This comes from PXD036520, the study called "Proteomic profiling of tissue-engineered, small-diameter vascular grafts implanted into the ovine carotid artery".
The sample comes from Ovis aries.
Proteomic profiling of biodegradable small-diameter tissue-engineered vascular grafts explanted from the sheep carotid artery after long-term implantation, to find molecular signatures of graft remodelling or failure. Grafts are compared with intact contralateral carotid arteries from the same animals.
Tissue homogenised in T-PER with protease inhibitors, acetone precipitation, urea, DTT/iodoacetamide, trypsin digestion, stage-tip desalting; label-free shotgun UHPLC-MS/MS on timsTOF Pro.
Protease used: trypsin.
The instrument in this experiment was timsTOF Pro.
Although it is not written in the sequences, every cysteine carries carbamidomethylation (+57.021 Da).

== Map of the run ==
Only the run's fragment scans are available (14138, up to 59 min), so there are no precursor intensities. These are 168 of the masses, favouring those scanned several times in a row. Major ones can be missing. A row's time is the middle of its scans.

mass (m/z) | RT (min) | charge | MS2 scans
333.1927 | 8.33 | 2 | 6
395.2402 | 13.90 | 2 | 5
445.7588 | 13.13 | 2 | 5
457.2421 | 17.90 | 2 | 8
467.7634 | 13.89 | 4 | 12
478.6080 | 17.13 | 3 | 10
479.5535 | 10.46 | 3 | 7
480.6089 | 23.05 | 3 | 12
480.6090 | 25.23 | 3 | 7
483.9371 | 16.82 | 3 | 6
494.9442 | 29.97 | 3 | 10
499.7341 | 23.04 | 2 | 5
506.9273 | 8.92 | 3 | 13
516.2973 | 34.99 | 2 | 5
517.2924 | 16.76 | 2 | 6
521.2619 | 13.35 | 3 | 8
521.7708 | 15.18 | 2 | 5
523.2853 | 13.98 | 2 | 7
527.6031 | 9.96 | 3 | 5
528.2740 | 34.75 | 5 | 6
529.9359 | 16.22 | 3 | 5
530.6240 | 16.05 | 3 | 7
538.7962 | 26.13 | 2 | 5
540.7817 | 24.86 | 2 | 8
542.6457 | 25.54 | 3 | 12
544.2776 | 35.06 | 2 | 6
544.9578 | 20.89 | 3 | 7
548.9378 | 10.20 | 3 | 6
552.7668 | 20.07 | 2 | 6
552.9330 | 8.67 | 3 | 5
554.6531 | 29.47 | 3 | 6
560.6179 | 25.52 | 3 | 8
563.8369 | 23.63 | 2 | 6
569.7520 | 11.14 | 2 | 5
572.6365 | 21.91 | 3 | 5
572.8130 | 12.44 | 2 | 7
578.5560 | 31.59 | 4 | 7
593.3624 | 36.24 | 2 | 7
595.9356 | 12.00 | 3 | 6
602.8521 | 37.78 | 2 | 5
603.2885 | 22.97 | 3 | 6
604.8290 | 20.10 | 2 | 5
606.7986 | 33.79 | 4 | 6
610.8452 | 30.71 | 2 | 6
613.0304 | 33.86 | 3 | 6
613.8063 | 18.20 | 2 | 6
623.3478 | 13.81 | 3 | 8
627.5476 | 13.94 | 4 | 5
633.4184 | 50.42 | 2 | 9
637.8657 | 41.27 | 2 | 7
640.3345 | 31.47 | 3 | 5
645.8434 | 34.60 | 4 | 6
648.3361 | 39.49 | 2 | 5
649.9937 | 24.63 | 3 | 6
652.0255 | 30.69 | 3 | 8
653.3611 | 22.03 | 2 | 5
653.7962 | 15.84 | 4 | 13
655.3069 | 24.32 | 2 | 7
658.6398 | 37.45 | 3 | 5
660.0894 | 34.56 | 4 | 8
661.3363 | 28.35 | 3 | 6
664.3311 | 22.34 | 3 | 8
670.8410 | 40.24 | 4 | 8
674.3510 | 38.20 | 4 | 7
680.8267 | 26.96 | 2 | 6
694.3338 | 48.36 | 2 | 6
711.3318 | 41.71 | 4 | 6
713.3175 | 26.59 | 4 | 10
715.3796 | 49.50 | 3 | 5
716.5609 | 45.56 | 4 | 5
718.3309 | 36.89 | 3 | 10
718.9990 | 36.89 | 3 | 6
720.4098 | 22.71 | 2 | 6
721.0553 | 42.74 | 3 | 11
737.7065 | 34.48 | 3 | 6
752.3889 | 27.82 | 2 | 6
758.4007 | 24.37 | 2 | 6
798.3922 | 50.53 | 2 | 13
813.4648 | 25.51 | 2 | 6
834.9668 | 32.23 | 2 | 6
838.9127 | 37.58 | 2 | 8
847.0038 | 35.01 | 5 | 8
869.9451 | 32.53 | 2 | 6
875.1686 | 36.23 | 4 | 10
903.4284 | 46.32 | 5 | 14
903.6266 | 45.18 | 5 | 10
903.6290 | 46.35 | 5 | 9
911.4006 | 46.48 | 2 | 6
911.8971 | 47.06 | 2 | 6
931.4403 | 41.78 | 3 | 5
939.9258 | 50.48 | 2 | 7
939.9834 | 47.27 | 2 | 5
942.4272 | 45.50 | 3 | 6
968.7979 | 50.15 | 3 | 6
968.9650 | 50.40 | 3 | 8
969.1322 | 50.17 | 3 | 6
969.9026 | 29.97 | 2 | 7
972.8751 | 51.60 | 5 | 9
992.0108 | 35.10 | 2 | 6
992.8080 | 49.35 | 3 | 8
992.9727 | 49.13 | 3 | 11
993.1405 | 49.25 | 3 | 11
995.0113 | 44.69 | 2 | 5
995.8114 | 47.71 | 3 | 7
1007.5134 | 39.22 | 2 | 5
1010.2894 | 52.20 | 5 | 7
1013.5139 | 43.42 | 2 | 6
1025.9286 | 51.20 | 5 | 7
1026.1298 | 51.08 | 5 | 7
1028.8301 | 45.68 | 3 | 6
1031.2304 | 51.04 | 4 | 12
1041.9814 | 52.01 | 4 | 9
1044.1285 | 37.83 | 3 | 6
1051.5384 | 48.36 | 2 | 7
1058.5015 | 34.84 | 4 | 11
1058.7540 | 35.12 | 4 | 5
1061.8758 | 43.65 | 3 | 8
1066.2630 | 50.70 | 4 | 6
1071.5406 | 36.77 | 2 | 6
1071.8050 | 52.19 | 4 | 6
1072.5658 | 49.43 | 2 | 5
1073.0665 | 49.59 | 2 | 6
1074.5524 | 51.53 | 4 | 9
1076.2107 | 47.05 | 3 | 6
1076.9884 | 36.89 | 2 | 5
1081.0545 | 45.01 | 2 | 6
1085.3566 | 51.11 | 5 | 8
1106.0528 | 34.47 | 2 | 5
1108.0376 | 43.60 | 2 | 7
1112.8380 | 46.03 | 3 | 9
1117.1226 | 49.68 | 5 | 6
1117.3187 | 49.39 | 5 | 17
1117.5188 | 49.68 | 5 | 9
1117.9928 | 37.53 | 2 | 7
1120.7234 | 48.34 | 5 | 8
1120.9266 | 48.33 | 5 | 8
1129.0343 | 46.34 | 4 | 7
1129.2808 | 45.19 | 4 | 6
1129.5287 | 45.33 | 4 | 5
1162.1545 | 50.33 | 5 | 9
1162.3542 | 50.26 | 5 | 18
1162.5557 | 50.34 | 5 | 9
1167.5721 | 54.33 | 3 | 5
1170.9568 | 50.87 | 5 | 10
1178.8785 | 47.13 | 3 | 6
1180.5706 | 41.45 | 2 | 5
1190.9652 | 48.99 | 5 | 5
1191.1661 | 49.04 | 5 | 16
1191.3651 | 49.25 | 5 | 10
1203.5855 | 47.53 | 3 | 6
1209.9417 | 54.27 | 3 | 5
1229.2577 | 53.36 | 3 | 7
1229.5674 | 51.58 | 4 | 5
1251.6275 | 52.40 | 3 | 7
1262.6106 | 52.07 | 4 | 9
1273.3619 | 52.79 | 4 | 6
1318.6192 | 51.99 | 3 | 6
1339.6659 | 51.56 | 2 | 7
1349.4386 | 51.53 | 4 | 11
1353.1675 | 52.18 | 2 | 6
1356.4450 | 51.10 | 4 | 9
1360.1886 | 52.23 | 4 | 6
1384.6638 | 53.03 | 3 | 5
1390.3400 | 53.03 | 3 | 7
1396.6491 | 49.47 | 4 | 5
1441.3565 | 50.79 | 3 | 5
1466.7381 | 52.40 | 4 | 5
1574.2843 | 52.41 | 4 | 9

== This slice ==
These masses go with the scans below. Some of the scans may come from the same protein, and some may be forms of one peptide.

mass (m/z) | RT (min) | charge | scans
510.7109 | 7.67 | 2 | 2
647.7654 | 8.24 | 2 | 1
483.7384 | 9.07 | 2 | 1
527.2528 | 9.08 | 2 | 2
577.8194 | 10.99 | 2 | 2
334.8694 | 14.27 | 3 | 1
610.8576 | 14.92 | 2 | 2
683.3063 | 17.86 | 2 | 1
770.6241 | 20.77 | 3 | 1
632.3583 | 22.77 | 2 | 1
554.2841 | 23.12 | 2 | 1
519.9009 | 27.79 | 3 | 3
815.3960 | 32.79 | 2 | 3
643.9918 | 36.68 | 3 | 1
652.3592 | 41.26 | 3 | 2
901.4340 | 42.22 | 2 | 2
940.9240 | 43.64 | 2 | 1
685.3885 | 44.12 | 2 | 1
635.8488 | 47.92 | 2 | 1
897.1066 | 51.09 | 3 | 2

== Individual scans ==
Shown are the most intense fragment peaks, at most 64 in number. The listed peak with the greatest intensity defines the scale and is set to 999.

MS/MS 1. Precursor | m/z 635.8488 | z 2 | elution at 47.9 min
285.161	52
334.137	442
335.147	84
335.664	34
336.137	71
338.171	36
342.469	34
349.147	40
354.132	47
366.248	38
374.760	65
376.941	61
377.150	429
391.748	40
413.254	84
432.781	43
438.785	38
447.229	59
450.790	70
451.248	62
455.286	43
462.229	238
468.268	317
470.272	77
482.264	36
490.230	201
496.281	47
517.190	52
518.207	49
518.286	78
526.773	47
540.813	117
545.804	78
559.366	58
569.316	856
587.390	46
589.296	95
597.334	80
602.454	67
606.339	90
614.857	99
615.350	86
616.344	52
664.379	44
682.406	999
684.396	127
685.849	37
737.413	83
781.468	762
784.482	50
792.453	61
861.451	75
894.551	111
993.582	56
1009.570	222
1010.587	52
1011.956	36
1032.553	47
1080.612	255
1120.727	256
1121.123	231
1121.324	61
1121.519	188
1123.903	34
Best match: (carb)-FADLVLTHVGR
Reliability: probable, 85%
Assigned peaks:
468.268: y4
569.316: y5 +T
285.161: y5²⁺
682.406: y6 +L
781.468: y7 +V
894.551: y8 +L
1009.570: y9 +D
1080.612: y10 +A
540.813: y10²⁺
377.150: b3 +(carb)-FAD
490.230: b4 +L
589.296: b5 +V
496.281: y9-H2O²⁺
349.147: a3

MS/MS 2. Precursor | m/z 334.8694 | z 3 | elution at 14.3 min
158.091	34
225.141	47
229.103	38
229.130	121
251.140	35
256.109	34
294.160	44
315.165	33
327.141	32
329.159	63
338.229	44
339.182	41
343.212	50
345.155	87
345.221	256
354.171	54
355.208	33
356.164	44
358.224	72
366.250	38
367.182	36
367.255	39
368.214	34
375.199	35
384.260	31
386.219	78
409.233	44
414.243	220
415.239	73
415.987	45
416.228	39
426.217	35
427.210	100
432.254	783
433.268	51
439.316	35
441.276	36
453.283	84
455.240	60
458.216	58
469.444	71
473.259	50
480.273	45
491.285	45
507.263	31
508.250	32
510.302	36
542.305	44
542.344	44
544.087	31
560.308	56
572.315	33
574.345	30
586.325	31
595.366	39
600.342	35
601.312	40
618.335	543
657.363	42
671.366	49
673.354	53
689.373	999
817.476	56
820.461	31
Best match: ALKAWSVAR as its M+1 isotope
Reliability: probable, 90%
Assigned peaks:
345.221: y3 +VAR
432.254: y4 +S
618.335: y5 +W
689.373: y6 +A
817.476: y7 +K
409.233: y7²⁺
384.260: b4
657.363: b6 +WS
414.243: b8²⁺ +VA
158.091: y1-NH3
229.130: y2-NH3
601.312: y5-NH3
671.366: y6-H2O
366.250: b4-H2O
345.155: internal AWS
386.219: internal KAW

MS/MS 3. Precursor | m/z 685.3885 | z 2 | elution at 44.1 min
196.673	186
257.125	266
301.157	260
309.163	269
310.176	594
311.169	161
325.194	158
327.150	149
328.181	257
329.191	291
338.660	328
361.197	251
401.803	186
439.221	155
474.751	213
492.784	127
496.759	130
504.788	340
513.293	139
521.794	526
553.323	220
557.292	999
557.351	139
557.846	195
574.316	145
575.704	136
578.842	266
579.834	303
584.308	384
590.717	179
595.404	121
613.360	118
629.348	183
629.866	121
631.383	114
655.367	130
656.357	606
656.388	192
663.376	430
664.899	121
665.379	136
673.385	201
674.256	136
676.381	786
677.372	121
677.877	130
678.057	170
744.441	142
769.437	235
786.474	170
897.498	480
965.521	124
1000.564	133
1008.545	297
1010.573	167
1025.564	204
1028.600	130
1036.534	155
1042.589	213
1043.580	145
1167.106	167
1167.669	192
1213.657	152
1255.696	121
Best match: (ac)-ATIQQLVGRWR
Reliability: secure, 99%
Assigned peaks:
361.197: y2 +WR
574.316: y4 +GR
673.385: y5 +V
786.474: y6 +L
1042.589: y8 +QQ
521.794: y8²⁺
328.181: b3 +(ac)-ATI
584.308: b5 +QQ
557.292: y4-NH3
656.357: y5-NH3
769.437: y6-NH3
897.498: y7-NH3
1025.564: y8-NH3
513.293: y8-NH3²⁺
310.176: b3-H2O
439.221: b4-NH3
676.381: precursor-H2O²⁺
257.125: internal QQ

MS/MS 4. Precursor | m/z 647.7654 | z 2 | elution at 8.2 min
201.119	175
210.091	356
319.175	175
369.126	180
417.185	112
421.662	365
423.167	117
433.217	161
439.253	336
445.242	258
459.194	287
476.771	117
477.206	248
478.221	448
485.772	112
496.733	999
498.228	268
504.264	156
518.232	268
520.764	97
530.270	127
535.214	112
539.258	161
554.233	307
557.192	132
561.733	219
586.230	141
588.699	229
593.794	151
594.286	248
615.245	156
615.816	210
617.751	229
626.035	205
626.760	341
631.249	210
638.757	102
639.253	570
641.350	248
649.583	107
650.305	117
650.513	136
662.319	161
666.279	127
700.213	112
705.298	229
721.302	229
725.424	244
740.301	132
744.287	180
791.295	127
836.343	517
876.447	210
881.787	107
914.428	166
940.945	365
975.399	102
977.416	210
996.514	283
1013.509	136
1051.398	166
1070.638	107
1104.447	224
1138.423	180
Best match: (ac)-MERDGCAGGGSR
Reliability: secure, 99%
Assigned peaks:
319.175: y3 +GSR
433.217: y5 +GG
721.302: y8 +GCA
836.343: y9 +D
459.194: b3 +(ac)-MER
631.249: b5 +DG
791.295: b6 +C
975.399: y10-NH3
1104.447: y11-NH3
557.192: b4-NH3
638.757: precursor-H2O²⁺
639.253: precursor-NH3²⁺

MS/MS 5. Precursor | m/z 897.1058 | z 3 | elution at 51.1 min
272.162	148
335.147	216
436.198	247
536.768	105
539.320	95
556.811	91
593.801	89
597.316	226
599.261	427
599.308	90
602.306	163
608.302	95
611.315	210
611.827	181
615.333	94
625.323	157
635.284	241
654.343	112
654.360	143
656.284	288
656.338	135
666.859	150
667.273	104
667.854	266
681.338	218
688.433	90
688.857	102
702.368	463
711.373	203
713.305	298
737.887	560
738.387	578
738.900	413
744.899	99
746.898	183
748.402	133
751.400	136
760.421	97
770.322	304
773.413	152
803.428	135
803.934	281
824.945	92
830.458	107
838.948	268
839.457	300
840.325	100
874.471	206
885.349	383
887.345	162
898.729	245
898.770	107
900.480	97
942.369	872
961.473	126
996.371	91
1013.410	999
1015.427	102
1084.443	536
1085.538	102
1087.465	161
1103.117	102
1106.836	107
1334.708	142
Best match: ASTSPDRVFFLLSALAAGDGGGYTCR
Reliability: secure, 99%
Assigned peaks:
335.147: y2 +CR
436.198: y3 +T
599.261: y4 +Y
656.284: y5 +G
713.305: y6 +G
770.322: y7 +G
885.349: y8 +D
942.369: y9 +G
1013.410: y10 +A
1084.443: y11 +A
961.473: b9
611.315: b11²⁺ +FL
1334.708: b12 +L
667.854: b12²⁺
711.373: b13²⁺ +S
746.898: b14²⁺ +A
803.428: b15²⁺ +L
838.948: b16²⁺ +A
874.471: b17²⁺ +A
996.371: y10-NH3
602.306: b11-H2O²⁺
702.368: b13-H2O²⁺
737.887: b14-H2O²⁺
738.387: b14-NH3²⁺
272.162: internal LSA
839.457: b16²⁺ M+1

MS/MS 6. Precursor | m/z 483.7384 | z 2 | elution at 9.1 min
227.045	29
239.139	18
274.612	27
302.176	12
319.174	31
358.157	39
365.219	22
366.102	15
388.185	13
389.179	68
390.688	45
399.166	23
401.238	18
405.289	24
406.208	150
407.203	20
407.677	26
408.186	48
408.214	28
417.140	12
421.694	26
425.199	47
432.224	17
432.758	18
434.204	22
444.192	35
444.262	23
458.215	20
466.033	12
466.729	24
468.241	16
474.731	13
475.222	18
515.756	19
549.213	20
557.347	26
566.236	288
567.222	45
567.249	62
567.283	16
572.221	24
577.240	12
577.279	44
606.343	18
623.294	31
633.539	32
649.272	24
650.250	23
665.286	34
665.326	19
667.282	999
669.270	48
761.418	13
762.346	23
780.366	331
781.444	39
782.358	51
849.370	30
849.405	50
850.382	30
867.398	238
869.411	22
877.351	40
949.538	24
Best match: VTISCSGSR
Reliability: probable, 95%
Assigned peaks:
319.174: y3 +GSR
406.208: y4 +S
566.236: y5 +C
867.398: y8 +TIS
434.204: y8²⁺
401.238: b4
389.179: y4-NH3
549.213: y5-NH3
274.612: y5-H2O²⁺
850.382: y8-NH3
425.199: y8-H2O²⁺
474.731: precursor-H2O²⁺
475.222: precursor-NH3²⁺

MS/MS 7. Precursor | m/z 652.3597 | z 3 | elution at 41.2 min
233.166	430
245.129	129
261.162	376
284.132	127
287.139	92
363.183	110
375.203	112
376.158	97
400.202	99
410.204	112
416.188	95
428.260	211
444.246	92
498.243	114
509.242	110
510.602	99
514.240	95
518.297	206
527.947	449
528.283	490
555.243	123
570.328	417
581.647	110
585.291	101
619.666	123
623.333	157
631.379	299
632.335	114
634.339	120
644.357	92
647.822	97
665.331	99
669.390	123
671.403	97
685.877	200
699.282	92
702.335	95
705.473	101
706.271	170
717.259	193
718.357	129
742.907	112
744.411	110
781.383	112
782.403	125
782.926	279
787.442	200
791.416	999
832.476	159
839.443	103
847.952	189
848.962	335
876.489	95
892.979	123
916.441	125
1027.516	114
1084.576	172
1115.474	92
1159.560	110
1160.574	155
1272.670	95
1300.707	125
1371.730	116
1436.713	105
Best match: FLIPNASQAESKVFYLK
Reliability: probable, 90%
Assigned peaks:
570.328: y4
669.390: y5 +V
685.877: y12²⁺
791.416: y14²⁺ +PN
527.947: y14³⁺
847.952: y15²⁺ +I
261.162: b2 +FL
782.403: y14-H2O²⁺
839.443: b15-H2O²⁺
233.166: a2
410.204: internal VFY
444.246: internal ESKV
528.283: y14³⁺ M+1

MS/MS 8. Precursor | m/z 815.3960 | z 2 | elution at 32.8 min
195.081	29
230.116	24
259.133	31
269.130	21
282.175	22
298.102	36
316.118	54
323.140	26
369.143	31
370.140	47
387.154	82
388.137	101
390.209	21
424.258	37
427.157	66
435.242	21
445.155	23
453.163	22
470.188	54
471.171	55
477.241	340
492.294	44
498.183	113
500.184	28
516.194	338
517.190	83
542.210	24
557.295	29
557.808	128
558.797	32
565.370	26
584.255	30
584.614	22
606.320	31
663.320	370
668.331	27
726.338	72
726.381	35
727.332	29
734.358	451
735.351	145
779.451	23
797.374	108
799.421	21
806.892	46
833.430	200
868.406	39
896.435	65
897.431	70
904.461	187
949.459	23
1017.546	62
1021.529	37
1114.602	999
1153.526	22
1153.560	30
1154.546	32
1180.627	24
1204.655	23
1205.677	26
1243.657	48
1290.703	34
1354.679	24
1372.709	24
Best match: AGEEEPLAVAWSTNR
Reliability: secure, 99%
Assigned peaks:
390.209: y3 +TNR
477.241: y4 +S
663.320: y5 +W
734.358: y6 +A
833.430: y7 +V
904.461: y8 +A
1017.546: y9 +L
1114.602: y10 +P
557.808: y10²⁺
1243.657: y11 +E
1372.709: y12 +E
387.154: b4
516.194: b5 +E
726.338: b7 +PL
797.374: b8 +A
896.435: b9 +V
1153.560: b11 +AW
1354.679: y12-H2O
369.143: b4-H2O
498.183: b5-H2O
949.459: b10-H2O
230.116: a3
806.892: precursor-NH3²⁺
388.137: internal EEE
445.155: internal GEEE
897.431: b9 M+1

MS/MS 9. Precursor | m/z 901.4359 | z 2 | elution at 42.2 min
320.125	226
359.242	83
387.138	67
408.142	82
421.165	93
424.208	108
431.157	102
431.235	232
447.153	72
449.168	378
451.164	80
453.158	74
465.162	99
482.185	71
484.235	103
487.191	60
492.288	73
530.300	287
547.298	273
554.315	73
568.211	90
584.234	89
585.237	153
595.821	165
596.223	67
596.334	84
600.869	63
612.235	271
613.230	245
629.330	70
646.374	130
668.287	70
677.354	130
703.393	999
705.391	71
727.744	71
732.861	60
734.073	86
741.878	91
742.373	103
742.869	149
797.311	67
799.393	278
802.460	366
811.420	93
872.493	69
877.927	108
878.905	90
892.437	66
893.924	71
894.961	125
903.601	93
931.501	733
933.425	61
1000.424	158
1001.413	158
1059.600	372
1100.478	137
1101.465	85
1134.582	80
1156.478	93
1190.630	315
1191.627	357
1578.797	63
Best match: GFDEYMKEVGVGMALR
Reliability: secure, 99%
Assigned peaks:
359.242: y3 +ALR
547.298: y5 +GM
646.374: y6 +V
703.393: y7 +G
802.460: y8 +V
931.501: y9 +E
1059.600: y10 +K
530.300: y10²⁺
1190.630: y11 +M
595.821: y11²⁺
677.354: y12²⁺ +Y
741.878: y13²⁺ +E
799.393: y14²⁺ +D
320.125: b3 +GFD
449.168: b4 +E
612.235: b5 +Y
1000.424: b8 +MKE
1156.478: b10 +VG
732.861: y13-H2O²⁺
431.157: b4-H2O
584.234: a5
892.437: precursor-H2O²⁺
408.142: internal DEY
1191.627: y11 M+1

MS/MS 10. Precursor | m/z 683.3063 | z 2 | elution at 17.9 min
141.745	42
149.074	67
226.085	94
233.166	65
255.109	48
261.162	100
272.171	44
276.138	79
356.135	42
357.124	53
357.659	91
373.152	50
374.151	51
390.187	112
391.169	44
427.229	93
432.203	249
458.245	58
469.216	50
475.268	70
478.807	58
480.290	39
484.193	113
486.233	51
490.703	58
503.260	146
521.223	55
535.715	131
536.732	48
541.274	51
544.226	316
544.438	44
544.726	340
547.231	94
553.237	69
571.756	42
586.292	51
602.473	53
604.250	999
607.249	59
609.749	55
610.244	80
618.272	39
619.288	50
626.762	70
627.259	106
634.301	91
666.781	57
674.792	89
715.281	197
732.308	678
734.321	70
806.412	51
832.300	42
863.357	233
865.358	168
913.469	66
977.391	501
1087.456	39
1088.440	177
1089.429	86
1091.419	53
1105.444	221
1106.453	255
Best match: LFQNMQGDCPR
Reliability: secure, 99%
Assigned peaks:
272.171: y2 +PR
432.203: y3 +C
547.231: y4 +D
604.250: y5 +G
732.308: y6 +Q
863.357: y7 +M
977.391: y8 +N
1105.444: y9 +Q
553.237: y9²⁺
626.762: y10²⁺ +F
261.162: b2 +LF
503.260: b4 +QN
634.301: b5 +M
715.281: y6-NH3
544.226: y9-H2O²⁺
486.233: b4-NH3
233.166: a2
475.268: a4
674.792: precursor-NH3²⁺
374.151: internal QNM
544.726: y9-H2O²⁺ M+1
627.259: y10²⁺ M+1
1106.453: y9 M+1

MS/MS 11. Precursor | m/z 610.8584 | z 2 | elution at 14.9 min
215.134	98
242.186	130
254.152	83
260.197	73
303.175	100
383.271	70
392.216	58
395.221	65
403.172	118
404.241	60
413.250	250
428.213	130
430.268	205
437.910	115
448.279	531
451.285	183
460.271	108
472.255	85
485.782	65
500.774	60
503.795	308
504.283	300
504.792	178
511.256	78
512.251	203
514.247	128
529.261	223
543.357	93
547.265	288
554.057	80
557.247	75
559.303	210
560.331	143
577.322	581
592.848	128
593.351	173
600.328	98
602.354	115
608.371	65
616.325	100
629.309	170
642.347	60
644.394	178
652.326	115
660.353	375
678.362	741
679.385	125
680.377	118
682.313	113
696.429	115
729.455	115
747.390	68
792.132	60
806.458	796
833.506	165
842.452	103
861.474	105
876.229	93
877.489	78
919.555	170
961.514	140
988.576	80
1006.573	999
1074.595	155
Best match: TLSIKTESTLK
Reliability: secure, 99%
Assigned peaks:
260.197: y2 +LK
448.279: y4 +ST
577.322: y5 +E
678.362: y6 +T
806.458: y7 +K
919.555: y8 +I
460.271: y8²⁺
1006.573: y9 +S
503.795: y9²⁺
560.331: y10²⁺ +L
543.357: b5
644.394: b6 +T
961.514: b9 +EST
1074.595: b10 +L
242.186: y2-H2O
430.268: y4-H2O
559.303: y5-H2O
660.353: y6-H2O
395.221: y7-NH3²⁺
988.576: y9-H2O
842.452: b8-H2O
472.255: b9-H2O²⁺
602.354: precursor-NH3²⁺

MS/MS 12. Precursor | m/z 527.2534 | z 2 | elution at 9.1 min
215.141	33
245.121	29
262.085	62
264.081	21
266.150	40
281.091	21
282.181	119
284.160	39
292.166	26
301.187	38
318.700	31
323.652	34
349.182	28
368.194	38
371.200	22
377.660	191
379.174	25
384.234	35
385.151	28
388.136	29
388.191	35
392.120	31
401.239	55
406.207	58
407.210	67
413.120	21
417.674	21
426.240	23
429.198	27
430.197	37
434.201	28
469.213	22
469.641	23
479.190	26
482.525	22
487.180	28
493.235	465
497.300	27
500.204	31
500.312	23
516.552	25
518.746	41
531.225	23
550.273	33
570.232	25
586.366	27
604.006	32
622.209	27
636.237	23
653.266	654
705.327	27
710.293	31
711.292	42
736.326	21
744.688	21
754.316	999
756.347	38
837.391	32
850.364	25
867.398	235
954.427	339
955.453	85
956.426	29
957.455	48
Compared with scan 6, the neutral mass is about 87.03 Da heavier. Shared peaks include that scan's b4. Shifted by that mass: scan 6's y3 to 406.207 (y4 here), y4 to 493.235 (y5 here), y5 to 653.266 (y6 here), y8 to 954.427 (y9 here).
Best match: VTISCSGSRS
Reliability: secure, 98%
Assigned peaks:
349.182: y3 +SRS
406.207: y4 +G
493.235: y5 +S
653.266: y6 +C
954.427: y9 +TIS
401.239: b4
705.327: b7 +CSG
245.121: y2-NH3
388.191: y4-H2O
636.237: y6-NH3
392.120: internal SCSG

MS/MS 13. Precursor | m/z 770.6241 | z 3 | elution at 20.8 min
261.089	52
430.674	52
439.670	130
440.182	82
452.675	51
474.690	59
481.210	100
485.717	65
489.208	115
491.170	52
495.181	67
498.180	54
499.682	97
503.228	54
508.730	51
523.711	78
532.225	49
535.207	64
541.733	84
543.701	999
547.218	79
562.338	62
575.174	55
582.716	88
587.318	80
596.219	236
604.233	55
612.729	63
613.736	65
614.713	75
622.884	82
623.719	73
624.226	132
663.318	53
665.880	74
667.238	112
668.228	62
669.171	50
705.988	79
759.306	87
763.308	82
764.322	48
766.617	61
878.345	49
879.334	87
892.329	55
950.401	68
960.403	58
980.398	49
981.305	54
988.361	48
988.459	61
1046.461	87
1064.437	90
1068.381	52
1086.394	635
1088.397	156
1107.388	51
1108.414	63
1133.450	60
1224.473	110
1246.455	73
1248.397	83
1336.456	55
Best match: DVKCDMEVSCPDDYTCCR
Reliability: secure, 99%
Assigned peaks:
495.181: y3 +CCR
596.219: y4 +T
759.306: y5 +Y
1086.394: y8 +PDD
543.701: y8²⁺
623.719: y9²⁺ +C
667.238: y10²⁺ +S
503.228: b4
878.345: b7 +DME
439.670: b7²⁺
489.208: b8²⁺ +V
1064.437: b9 +S
1224.473: b10 +C
612.729: b10²⁺
988.361: b16²⁺
1068.381: b17²⁺ +C
614.713: y9-H2O²⁺
430.674: b7-H2O²⁺
523.711: b9-H2O²⁺
604.233: b10-NH3²⁺
261.089: internal ME

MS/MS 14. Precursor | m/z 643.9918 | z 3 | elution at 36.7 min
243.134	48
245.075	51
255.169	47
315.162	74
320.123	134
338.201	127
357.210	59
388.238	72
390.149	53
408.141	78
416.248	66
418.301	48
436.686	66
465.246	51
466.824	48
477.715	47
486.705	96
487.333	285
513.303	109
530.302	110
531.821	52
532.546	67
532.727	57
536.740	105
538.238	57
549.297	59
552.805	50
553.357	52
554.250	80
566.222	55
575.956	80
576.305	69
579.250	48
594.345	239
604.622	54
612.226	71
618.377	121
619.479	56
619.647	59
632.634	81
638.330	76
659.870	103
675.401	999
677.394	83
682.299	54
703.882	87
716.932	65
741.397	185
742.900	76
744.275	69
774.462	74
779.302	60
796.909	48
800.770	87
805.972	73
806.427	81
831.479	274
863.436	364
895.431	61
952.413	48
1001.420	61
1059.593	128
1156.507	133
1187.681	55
Relative to scan 9, this peptide measures about 128.10 Da heavier. The peaks in common include that scan's b3 and b5. Moved by the same mass: that scan's y3 to 487.333 (y4 here), y5 to 675.401 (y6 here), y6 to 774.462 (y7 here), y7 to 831.479 (y8 here), y9 to 1059.593 (y10 here).
Best match: GFDEYMKEVGVGMALRK
Reliability: secure, 99%
Assigned peaks:
487.333: y4
618.377: y5 +M
675.401: y6 +G
338.201: y6²⁺
774.462: y7 +V
831.479: y8 +G
416.248: y8²⁺
1059.593: y10 +EV
530.302: y10²⁺
1187.681: y11 +K
594.345: y11²⁺
659.870: y12²⁺ +M
741.397: y13²⁺ +Y
863.436: y15²⁺ +DE
575.956: y15³⁺
320.123: b3 +GFD
612.226: b5 +EY
1156.507: b10
796.909: y14-H2O²⁺
245.075: internal DE
357.210: internal KEV
408.141: internal DEY

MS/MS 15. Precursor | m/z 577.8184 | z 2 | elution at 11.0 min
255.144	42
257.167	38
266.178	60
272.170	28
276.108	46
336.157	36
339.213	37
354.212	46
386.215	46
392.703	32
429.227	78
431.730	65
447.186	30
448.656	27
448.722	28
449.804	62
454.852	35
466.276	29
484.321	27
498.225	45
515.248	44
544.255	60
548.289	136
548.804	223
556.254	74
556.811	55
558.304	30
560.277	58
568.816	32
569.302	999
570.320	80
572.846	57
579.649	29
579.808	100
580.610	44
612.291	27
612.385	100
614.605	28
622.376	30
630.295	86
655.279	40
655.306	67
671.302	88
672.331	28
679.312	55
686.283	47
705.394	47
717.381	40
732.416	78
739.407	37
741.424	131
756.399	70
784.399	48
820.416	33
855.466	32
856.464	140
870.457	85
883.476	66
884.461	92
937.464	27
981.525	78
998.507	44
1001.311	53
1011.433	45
Best match: RGAEEQLVPR
Reliability: secure, 99%
Assigned peaks:
272.170: y2 +PR
484.321: y4 +LV
612.385: y5 +Q
741.424: y6 +E
870.457: y7 +E
998.507: y9 +GA
671.302: b6
336.157: b6²⁺
784.399: b7 +L
392.703: b7²⁺
883.476: b8 +V
255.144: y2-NH3
354.212: y3-NH3
257.167: a3
756.399: a7
855.466: a8
568.816: precursor-H2O²⁺
569.302: precursor-NH3²⁺

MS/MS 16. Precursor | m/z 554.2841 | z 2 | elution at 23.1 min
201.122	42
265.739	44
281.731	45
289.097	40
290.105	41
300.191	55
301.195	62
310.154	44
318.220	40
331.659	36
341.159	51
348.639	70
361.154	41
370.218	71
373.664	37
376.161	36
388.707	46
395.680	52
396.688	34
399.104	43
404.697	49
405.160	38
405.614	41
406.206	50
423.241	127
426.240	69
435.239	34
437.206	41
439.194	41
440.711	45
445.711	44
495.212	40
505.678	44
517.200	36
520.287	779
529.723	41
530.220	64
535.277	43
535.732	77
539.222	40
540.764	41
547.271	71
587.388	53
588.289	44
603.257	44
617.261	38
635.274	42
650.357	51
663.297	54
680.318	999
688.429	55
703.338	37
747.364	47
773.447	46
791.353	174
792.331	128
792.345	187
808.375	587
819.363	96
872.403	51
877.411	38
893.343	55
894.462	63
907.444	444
Best match: SLVQCPFTR
Reliability: secure, 99%
Assigned peaks:
520.287: y4
680.318: y5 +C
808.375: y6 +Q
907.444: y7 +V
201.122: b2 +SL
300.191: b3 +V
406.206: y3-NH3
663.297: y5-NH3
331.659: y5-H2O²⁺
791.353: y6-NH3
445.711: y7-NH3²⁺
289.097: internal QC
405.160: internal CPF

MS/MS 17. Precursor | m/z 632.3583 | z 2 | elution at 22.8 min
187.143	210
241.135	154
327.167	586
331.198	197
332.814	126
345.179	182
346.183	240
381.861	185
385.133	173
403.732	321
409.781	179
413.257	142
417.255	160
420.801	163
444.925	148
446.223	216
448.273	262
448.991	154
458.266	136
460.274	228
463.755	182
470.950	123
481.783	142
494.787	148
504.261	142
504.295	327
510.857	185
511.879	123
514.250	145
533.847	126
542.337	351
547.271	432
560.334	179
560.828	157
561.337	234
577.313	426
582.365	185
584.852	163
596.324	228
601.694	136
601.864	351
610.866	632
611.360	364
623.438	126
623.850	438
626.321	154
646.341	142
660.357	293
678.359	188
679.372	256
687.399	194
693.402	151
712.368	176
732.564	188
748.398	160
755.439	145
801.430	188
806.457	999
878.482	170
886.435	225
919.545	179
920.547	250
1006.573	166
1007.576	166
Relative to scan 11, the neutral mass is about 43.00 Da heavier. Shared peaks include that scan's y4, y5, y6, y7, y8, y8²⁺, y9 and y10²⁺. Moved by the same mass: scan 11's b6 to 687.399.
Best match: (carb)-TLSIKTESTLK
Reliability: probable, 90%
Assigned peaks:
448.273: y4
577.313: y5 +E
678.359: y6 +T
806.457: y7 +K
403.732: y7²⁺
919.545: y8 +I
460.274: y8²⁺
1006.573: y9 +S
560.334: y10²⁺ +L
345.179: b3 +(carb)-TLS
458.266: b4 +I
687.399: b6 +KT
660.357: y6-H2O
494.787: y9-H2O²⁺
327.167: b3-H2O
886.435: b8-NH3
623.850: precursor-NH3²⁺
446.223: internal KTES
1007.576: y9 M+1

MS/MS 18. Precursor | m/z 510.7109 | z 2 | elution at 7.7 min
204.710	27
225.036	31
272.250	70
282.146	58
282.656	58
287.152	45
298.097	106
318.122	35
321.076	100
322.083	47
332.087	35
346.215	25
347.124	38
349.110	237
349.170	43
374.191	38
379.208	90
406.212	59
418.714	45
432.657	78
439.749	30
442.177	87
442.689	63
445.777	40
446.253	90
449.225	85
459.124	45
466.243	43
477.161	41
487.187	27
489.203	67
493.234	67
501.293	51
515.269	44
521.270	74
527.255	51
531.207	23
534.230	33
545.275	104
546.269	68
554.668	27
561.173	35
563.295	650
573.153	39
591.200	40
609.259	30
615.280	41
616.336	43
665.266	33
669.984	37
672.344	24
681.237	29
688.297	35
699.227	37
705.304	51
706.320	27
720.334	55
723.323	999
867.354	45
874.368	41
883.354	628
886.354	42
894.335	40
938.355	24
Best match: HCCPSGFR
Reliability: secure, 99%
Assigned peaks:
379.208: y3 +GFR
466.243: y4 +S
563.295: y5 +P
282.146: y5²⁺
723.323: y6 +C
883.354: y7 +C
442.177: y7²⁺
298.097: b2 +HC
699.227: b6
545.275: y5-H2O
546.269: y5-NH3
705.304: y6-H2O

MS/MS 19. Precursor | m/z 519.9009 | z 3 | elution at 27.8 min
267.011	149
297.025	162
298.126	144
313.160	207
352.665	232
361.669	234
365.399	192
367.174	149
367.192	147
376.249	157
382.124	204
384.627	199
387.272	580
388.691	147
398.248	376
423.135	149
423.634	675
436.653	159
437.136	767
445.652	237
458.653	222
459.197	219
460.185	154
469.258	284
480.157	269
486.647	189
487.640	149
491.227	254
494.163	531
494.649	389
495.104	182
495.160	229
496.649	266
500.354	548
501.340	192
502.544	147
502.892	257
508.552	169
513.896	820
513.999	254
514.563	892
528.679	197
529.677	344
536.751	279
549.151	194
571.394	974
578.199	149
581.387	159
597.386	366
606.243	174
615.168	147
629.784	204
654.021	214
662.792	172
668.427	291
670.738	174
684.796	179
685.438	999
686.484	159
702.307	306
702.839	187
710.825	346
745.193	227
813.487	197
Best match: not identified

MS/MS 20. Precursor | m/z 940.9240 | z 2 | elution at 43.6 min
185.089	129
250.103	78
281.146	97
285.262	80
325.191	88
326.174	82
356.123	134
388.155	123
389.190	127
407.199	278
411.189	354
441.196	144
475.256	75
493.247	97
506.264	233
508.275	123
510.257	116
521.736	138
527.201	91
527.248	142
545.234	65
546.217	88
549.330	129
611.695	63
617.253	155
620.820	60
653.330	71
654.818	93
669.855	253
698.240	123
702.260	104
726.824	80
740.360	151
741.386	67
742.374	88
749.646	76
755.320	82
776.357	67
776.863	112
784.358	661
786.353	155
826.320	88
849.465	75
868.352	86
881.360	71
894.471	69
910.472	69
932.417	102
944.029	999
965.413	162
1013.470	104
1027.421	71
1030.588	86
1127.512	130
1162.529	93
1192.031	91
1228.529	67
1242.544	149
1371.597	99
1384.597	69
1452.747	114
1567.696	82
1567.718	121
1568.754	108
Best match: (ac)-AAEPVEDNCISFVEMK
Reliability: secure, 99%
Assigned peaks:
407.199: y3 +EMK
506.264: y4 +V
653.330: y5 +F
740.360: y6 +S
1013.470: y8 +CI
1127.512: y9 +N
1242.544: y10 +D
1371.597: y11 +E
1567.718: y13 +PV
784.358: y13²⁺
185.089: b2 +(ac)-AA
411.189: b4 +EP
510.257: b5 +V
868.352: b8 +EDN
1228.529: b11 +CIS
389.190: y3-H2O
726.824: y12-H2O²⁺
932.417: precursor-NH3²⁺
441.196: internal PVED

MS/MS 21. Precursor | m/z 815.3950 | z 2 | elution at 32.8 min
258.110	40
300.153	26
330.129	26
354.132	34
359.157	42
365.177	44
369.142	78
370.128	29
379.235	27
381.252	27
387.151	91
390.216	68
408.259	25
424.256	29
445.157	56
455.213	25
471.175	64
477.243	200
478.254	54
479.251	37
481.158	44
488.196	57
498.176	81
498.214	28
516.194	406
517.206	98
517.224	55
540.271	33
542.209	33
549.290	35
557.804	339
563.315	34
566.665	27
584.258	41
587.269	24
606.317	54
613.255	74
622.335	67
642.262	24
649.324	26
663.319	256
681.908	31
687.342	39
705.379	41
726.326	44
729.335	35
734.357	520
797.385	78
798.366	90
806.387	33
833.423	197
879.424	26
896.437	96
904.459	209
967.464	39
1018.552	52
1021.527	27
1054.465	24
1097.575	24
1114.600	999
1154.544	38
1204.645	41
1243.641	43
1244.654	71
The same precursor as scan 8 and at about the same time. The peaks in common include scan 8's y4, y5, y6, y7, y8, y10, y10²⁺ and y11.
Best match: AGEEEPLAVAWSTNR
Reliability: secure, 99%
Assigned peaks:
390.216: y3 +TNR
477.243: y4 +S
663.319: y5 +W
734.357: y6 +A
833.423: y7 +V
904.459: y8 +A
1114.600: y10 +PL
557.804: y10²⁺
1243.641: y11 +E
622.335: y11²⁺
258.110: b3 +AGE
387.151: b4 +E
516.194: b5 +E
613.255: b6 +P
726.326: b7 +L
896.437: b9 +AV
967.464: b10 +A
1097.575: y10-NH3
549.290: y10-NH3²⁺
369.142: b4-H2O
498.176: b5-H2O
359.157: a4
488.196: a5
806.387: precursor-H2O²⁺
381.252: internal PLAV
445.157: internal GEEE

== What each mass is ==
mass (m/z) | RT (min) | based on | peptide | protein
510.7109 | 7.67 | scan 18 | HCCPSGFR | GRN
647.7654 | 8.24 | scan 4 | (ac)-MERDGCAGGGSR | ENPP1
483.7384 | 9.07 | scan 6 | VTISCSGSR | Complement component C7 (A0A836CUA1)
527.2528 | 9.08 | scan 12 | VTISCSGSRS | Complement component C7 (A0A836CUA1)
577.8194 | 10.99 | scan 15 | RGAEEQLVPR | Ig-like domain-containing protein (A0A836CZR9)
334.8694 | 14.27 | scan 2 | ALKAWSVAR as its M+1 isotope | ALB
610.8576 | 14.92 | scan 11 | TLSIKTESTLK | FABP5
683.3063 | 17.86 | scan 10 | LFQNMQGDCPR | Transferrin receptor protein 1 (A0A836D7H4)
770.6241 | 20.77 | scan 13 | DVKCDMEVSCPDDYTCCR | GRN
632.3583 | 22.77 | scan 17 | (carb)-TLSIKTESTLK | FABP5
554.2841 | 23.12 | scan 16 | SLVQCPFTR | ENPP1
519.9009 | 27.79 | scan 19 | no label | -
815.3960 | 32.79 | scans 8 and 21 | AGEEEPLAVAWSTNR | Ig-like domain-containing protein (A0A836CZR9)
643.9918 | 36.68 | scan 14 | GFDEYMKEVGVGMALRK | FABP5
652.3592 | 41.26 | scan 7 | FLIPNASQAESKVFYLK | a variant or close relative of YWHAZ
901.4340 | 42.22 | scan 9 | GFDEYMKEVGVGMALR | FABP5
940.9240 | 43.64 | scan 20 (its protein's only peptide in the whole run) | (ac)-AAEPVEDNCISFVEMK | Interleukin-18 (A0A835ZSN2) (rests on one peptide)
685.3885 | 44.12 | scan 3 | (ac)-ATIQQLVGRWR | FABP5
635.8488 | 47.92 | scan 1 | (carb)-FADLVLTHVGR | Ig-like domain-containing protein (A0A836CZR9)
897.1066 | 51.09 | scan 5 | ASTSPDRVFFLLSALAAGDGGGYTCR | Ig-like domain-containing protein (A0A836CZR9)

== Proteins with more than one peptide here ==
- Scans 1, 5, 8, 15 and 21: 4 peptides of Ig-like domain-containing protein (JEQ12_005802, A0A836CZR9). These scans cover residues 248-283 and 445-470 of its 503 residues.
- Scans 3, 9, 11, 14 and 17: 4 peptides of Fatty acid binding protein 5 (FABP5, A0AC11D781). These scans cover residues 2-12, 18-34 and 51-61 of its 135 residues.
- Scans 4 and 16: 2 peptides of Ectonucleotide pyrophosphatase/phosphodiesterase 1 (ENPP1, A0AC11C3U3). These scans cover residues 1-12 and 610-618 of its 924 residues.
- Scans 6 and 12: 2 peptides of Complement component C7 (JEQ12_006895, A0A836CUA1). These scans cover residues 655-664 of its 843 residues.
- Scans 13 and 18: 2 peptides of Granulin precursor (GRN, A0AC11BFY1). These scans cover residues 275-292 and 314-321 of its 617 residues.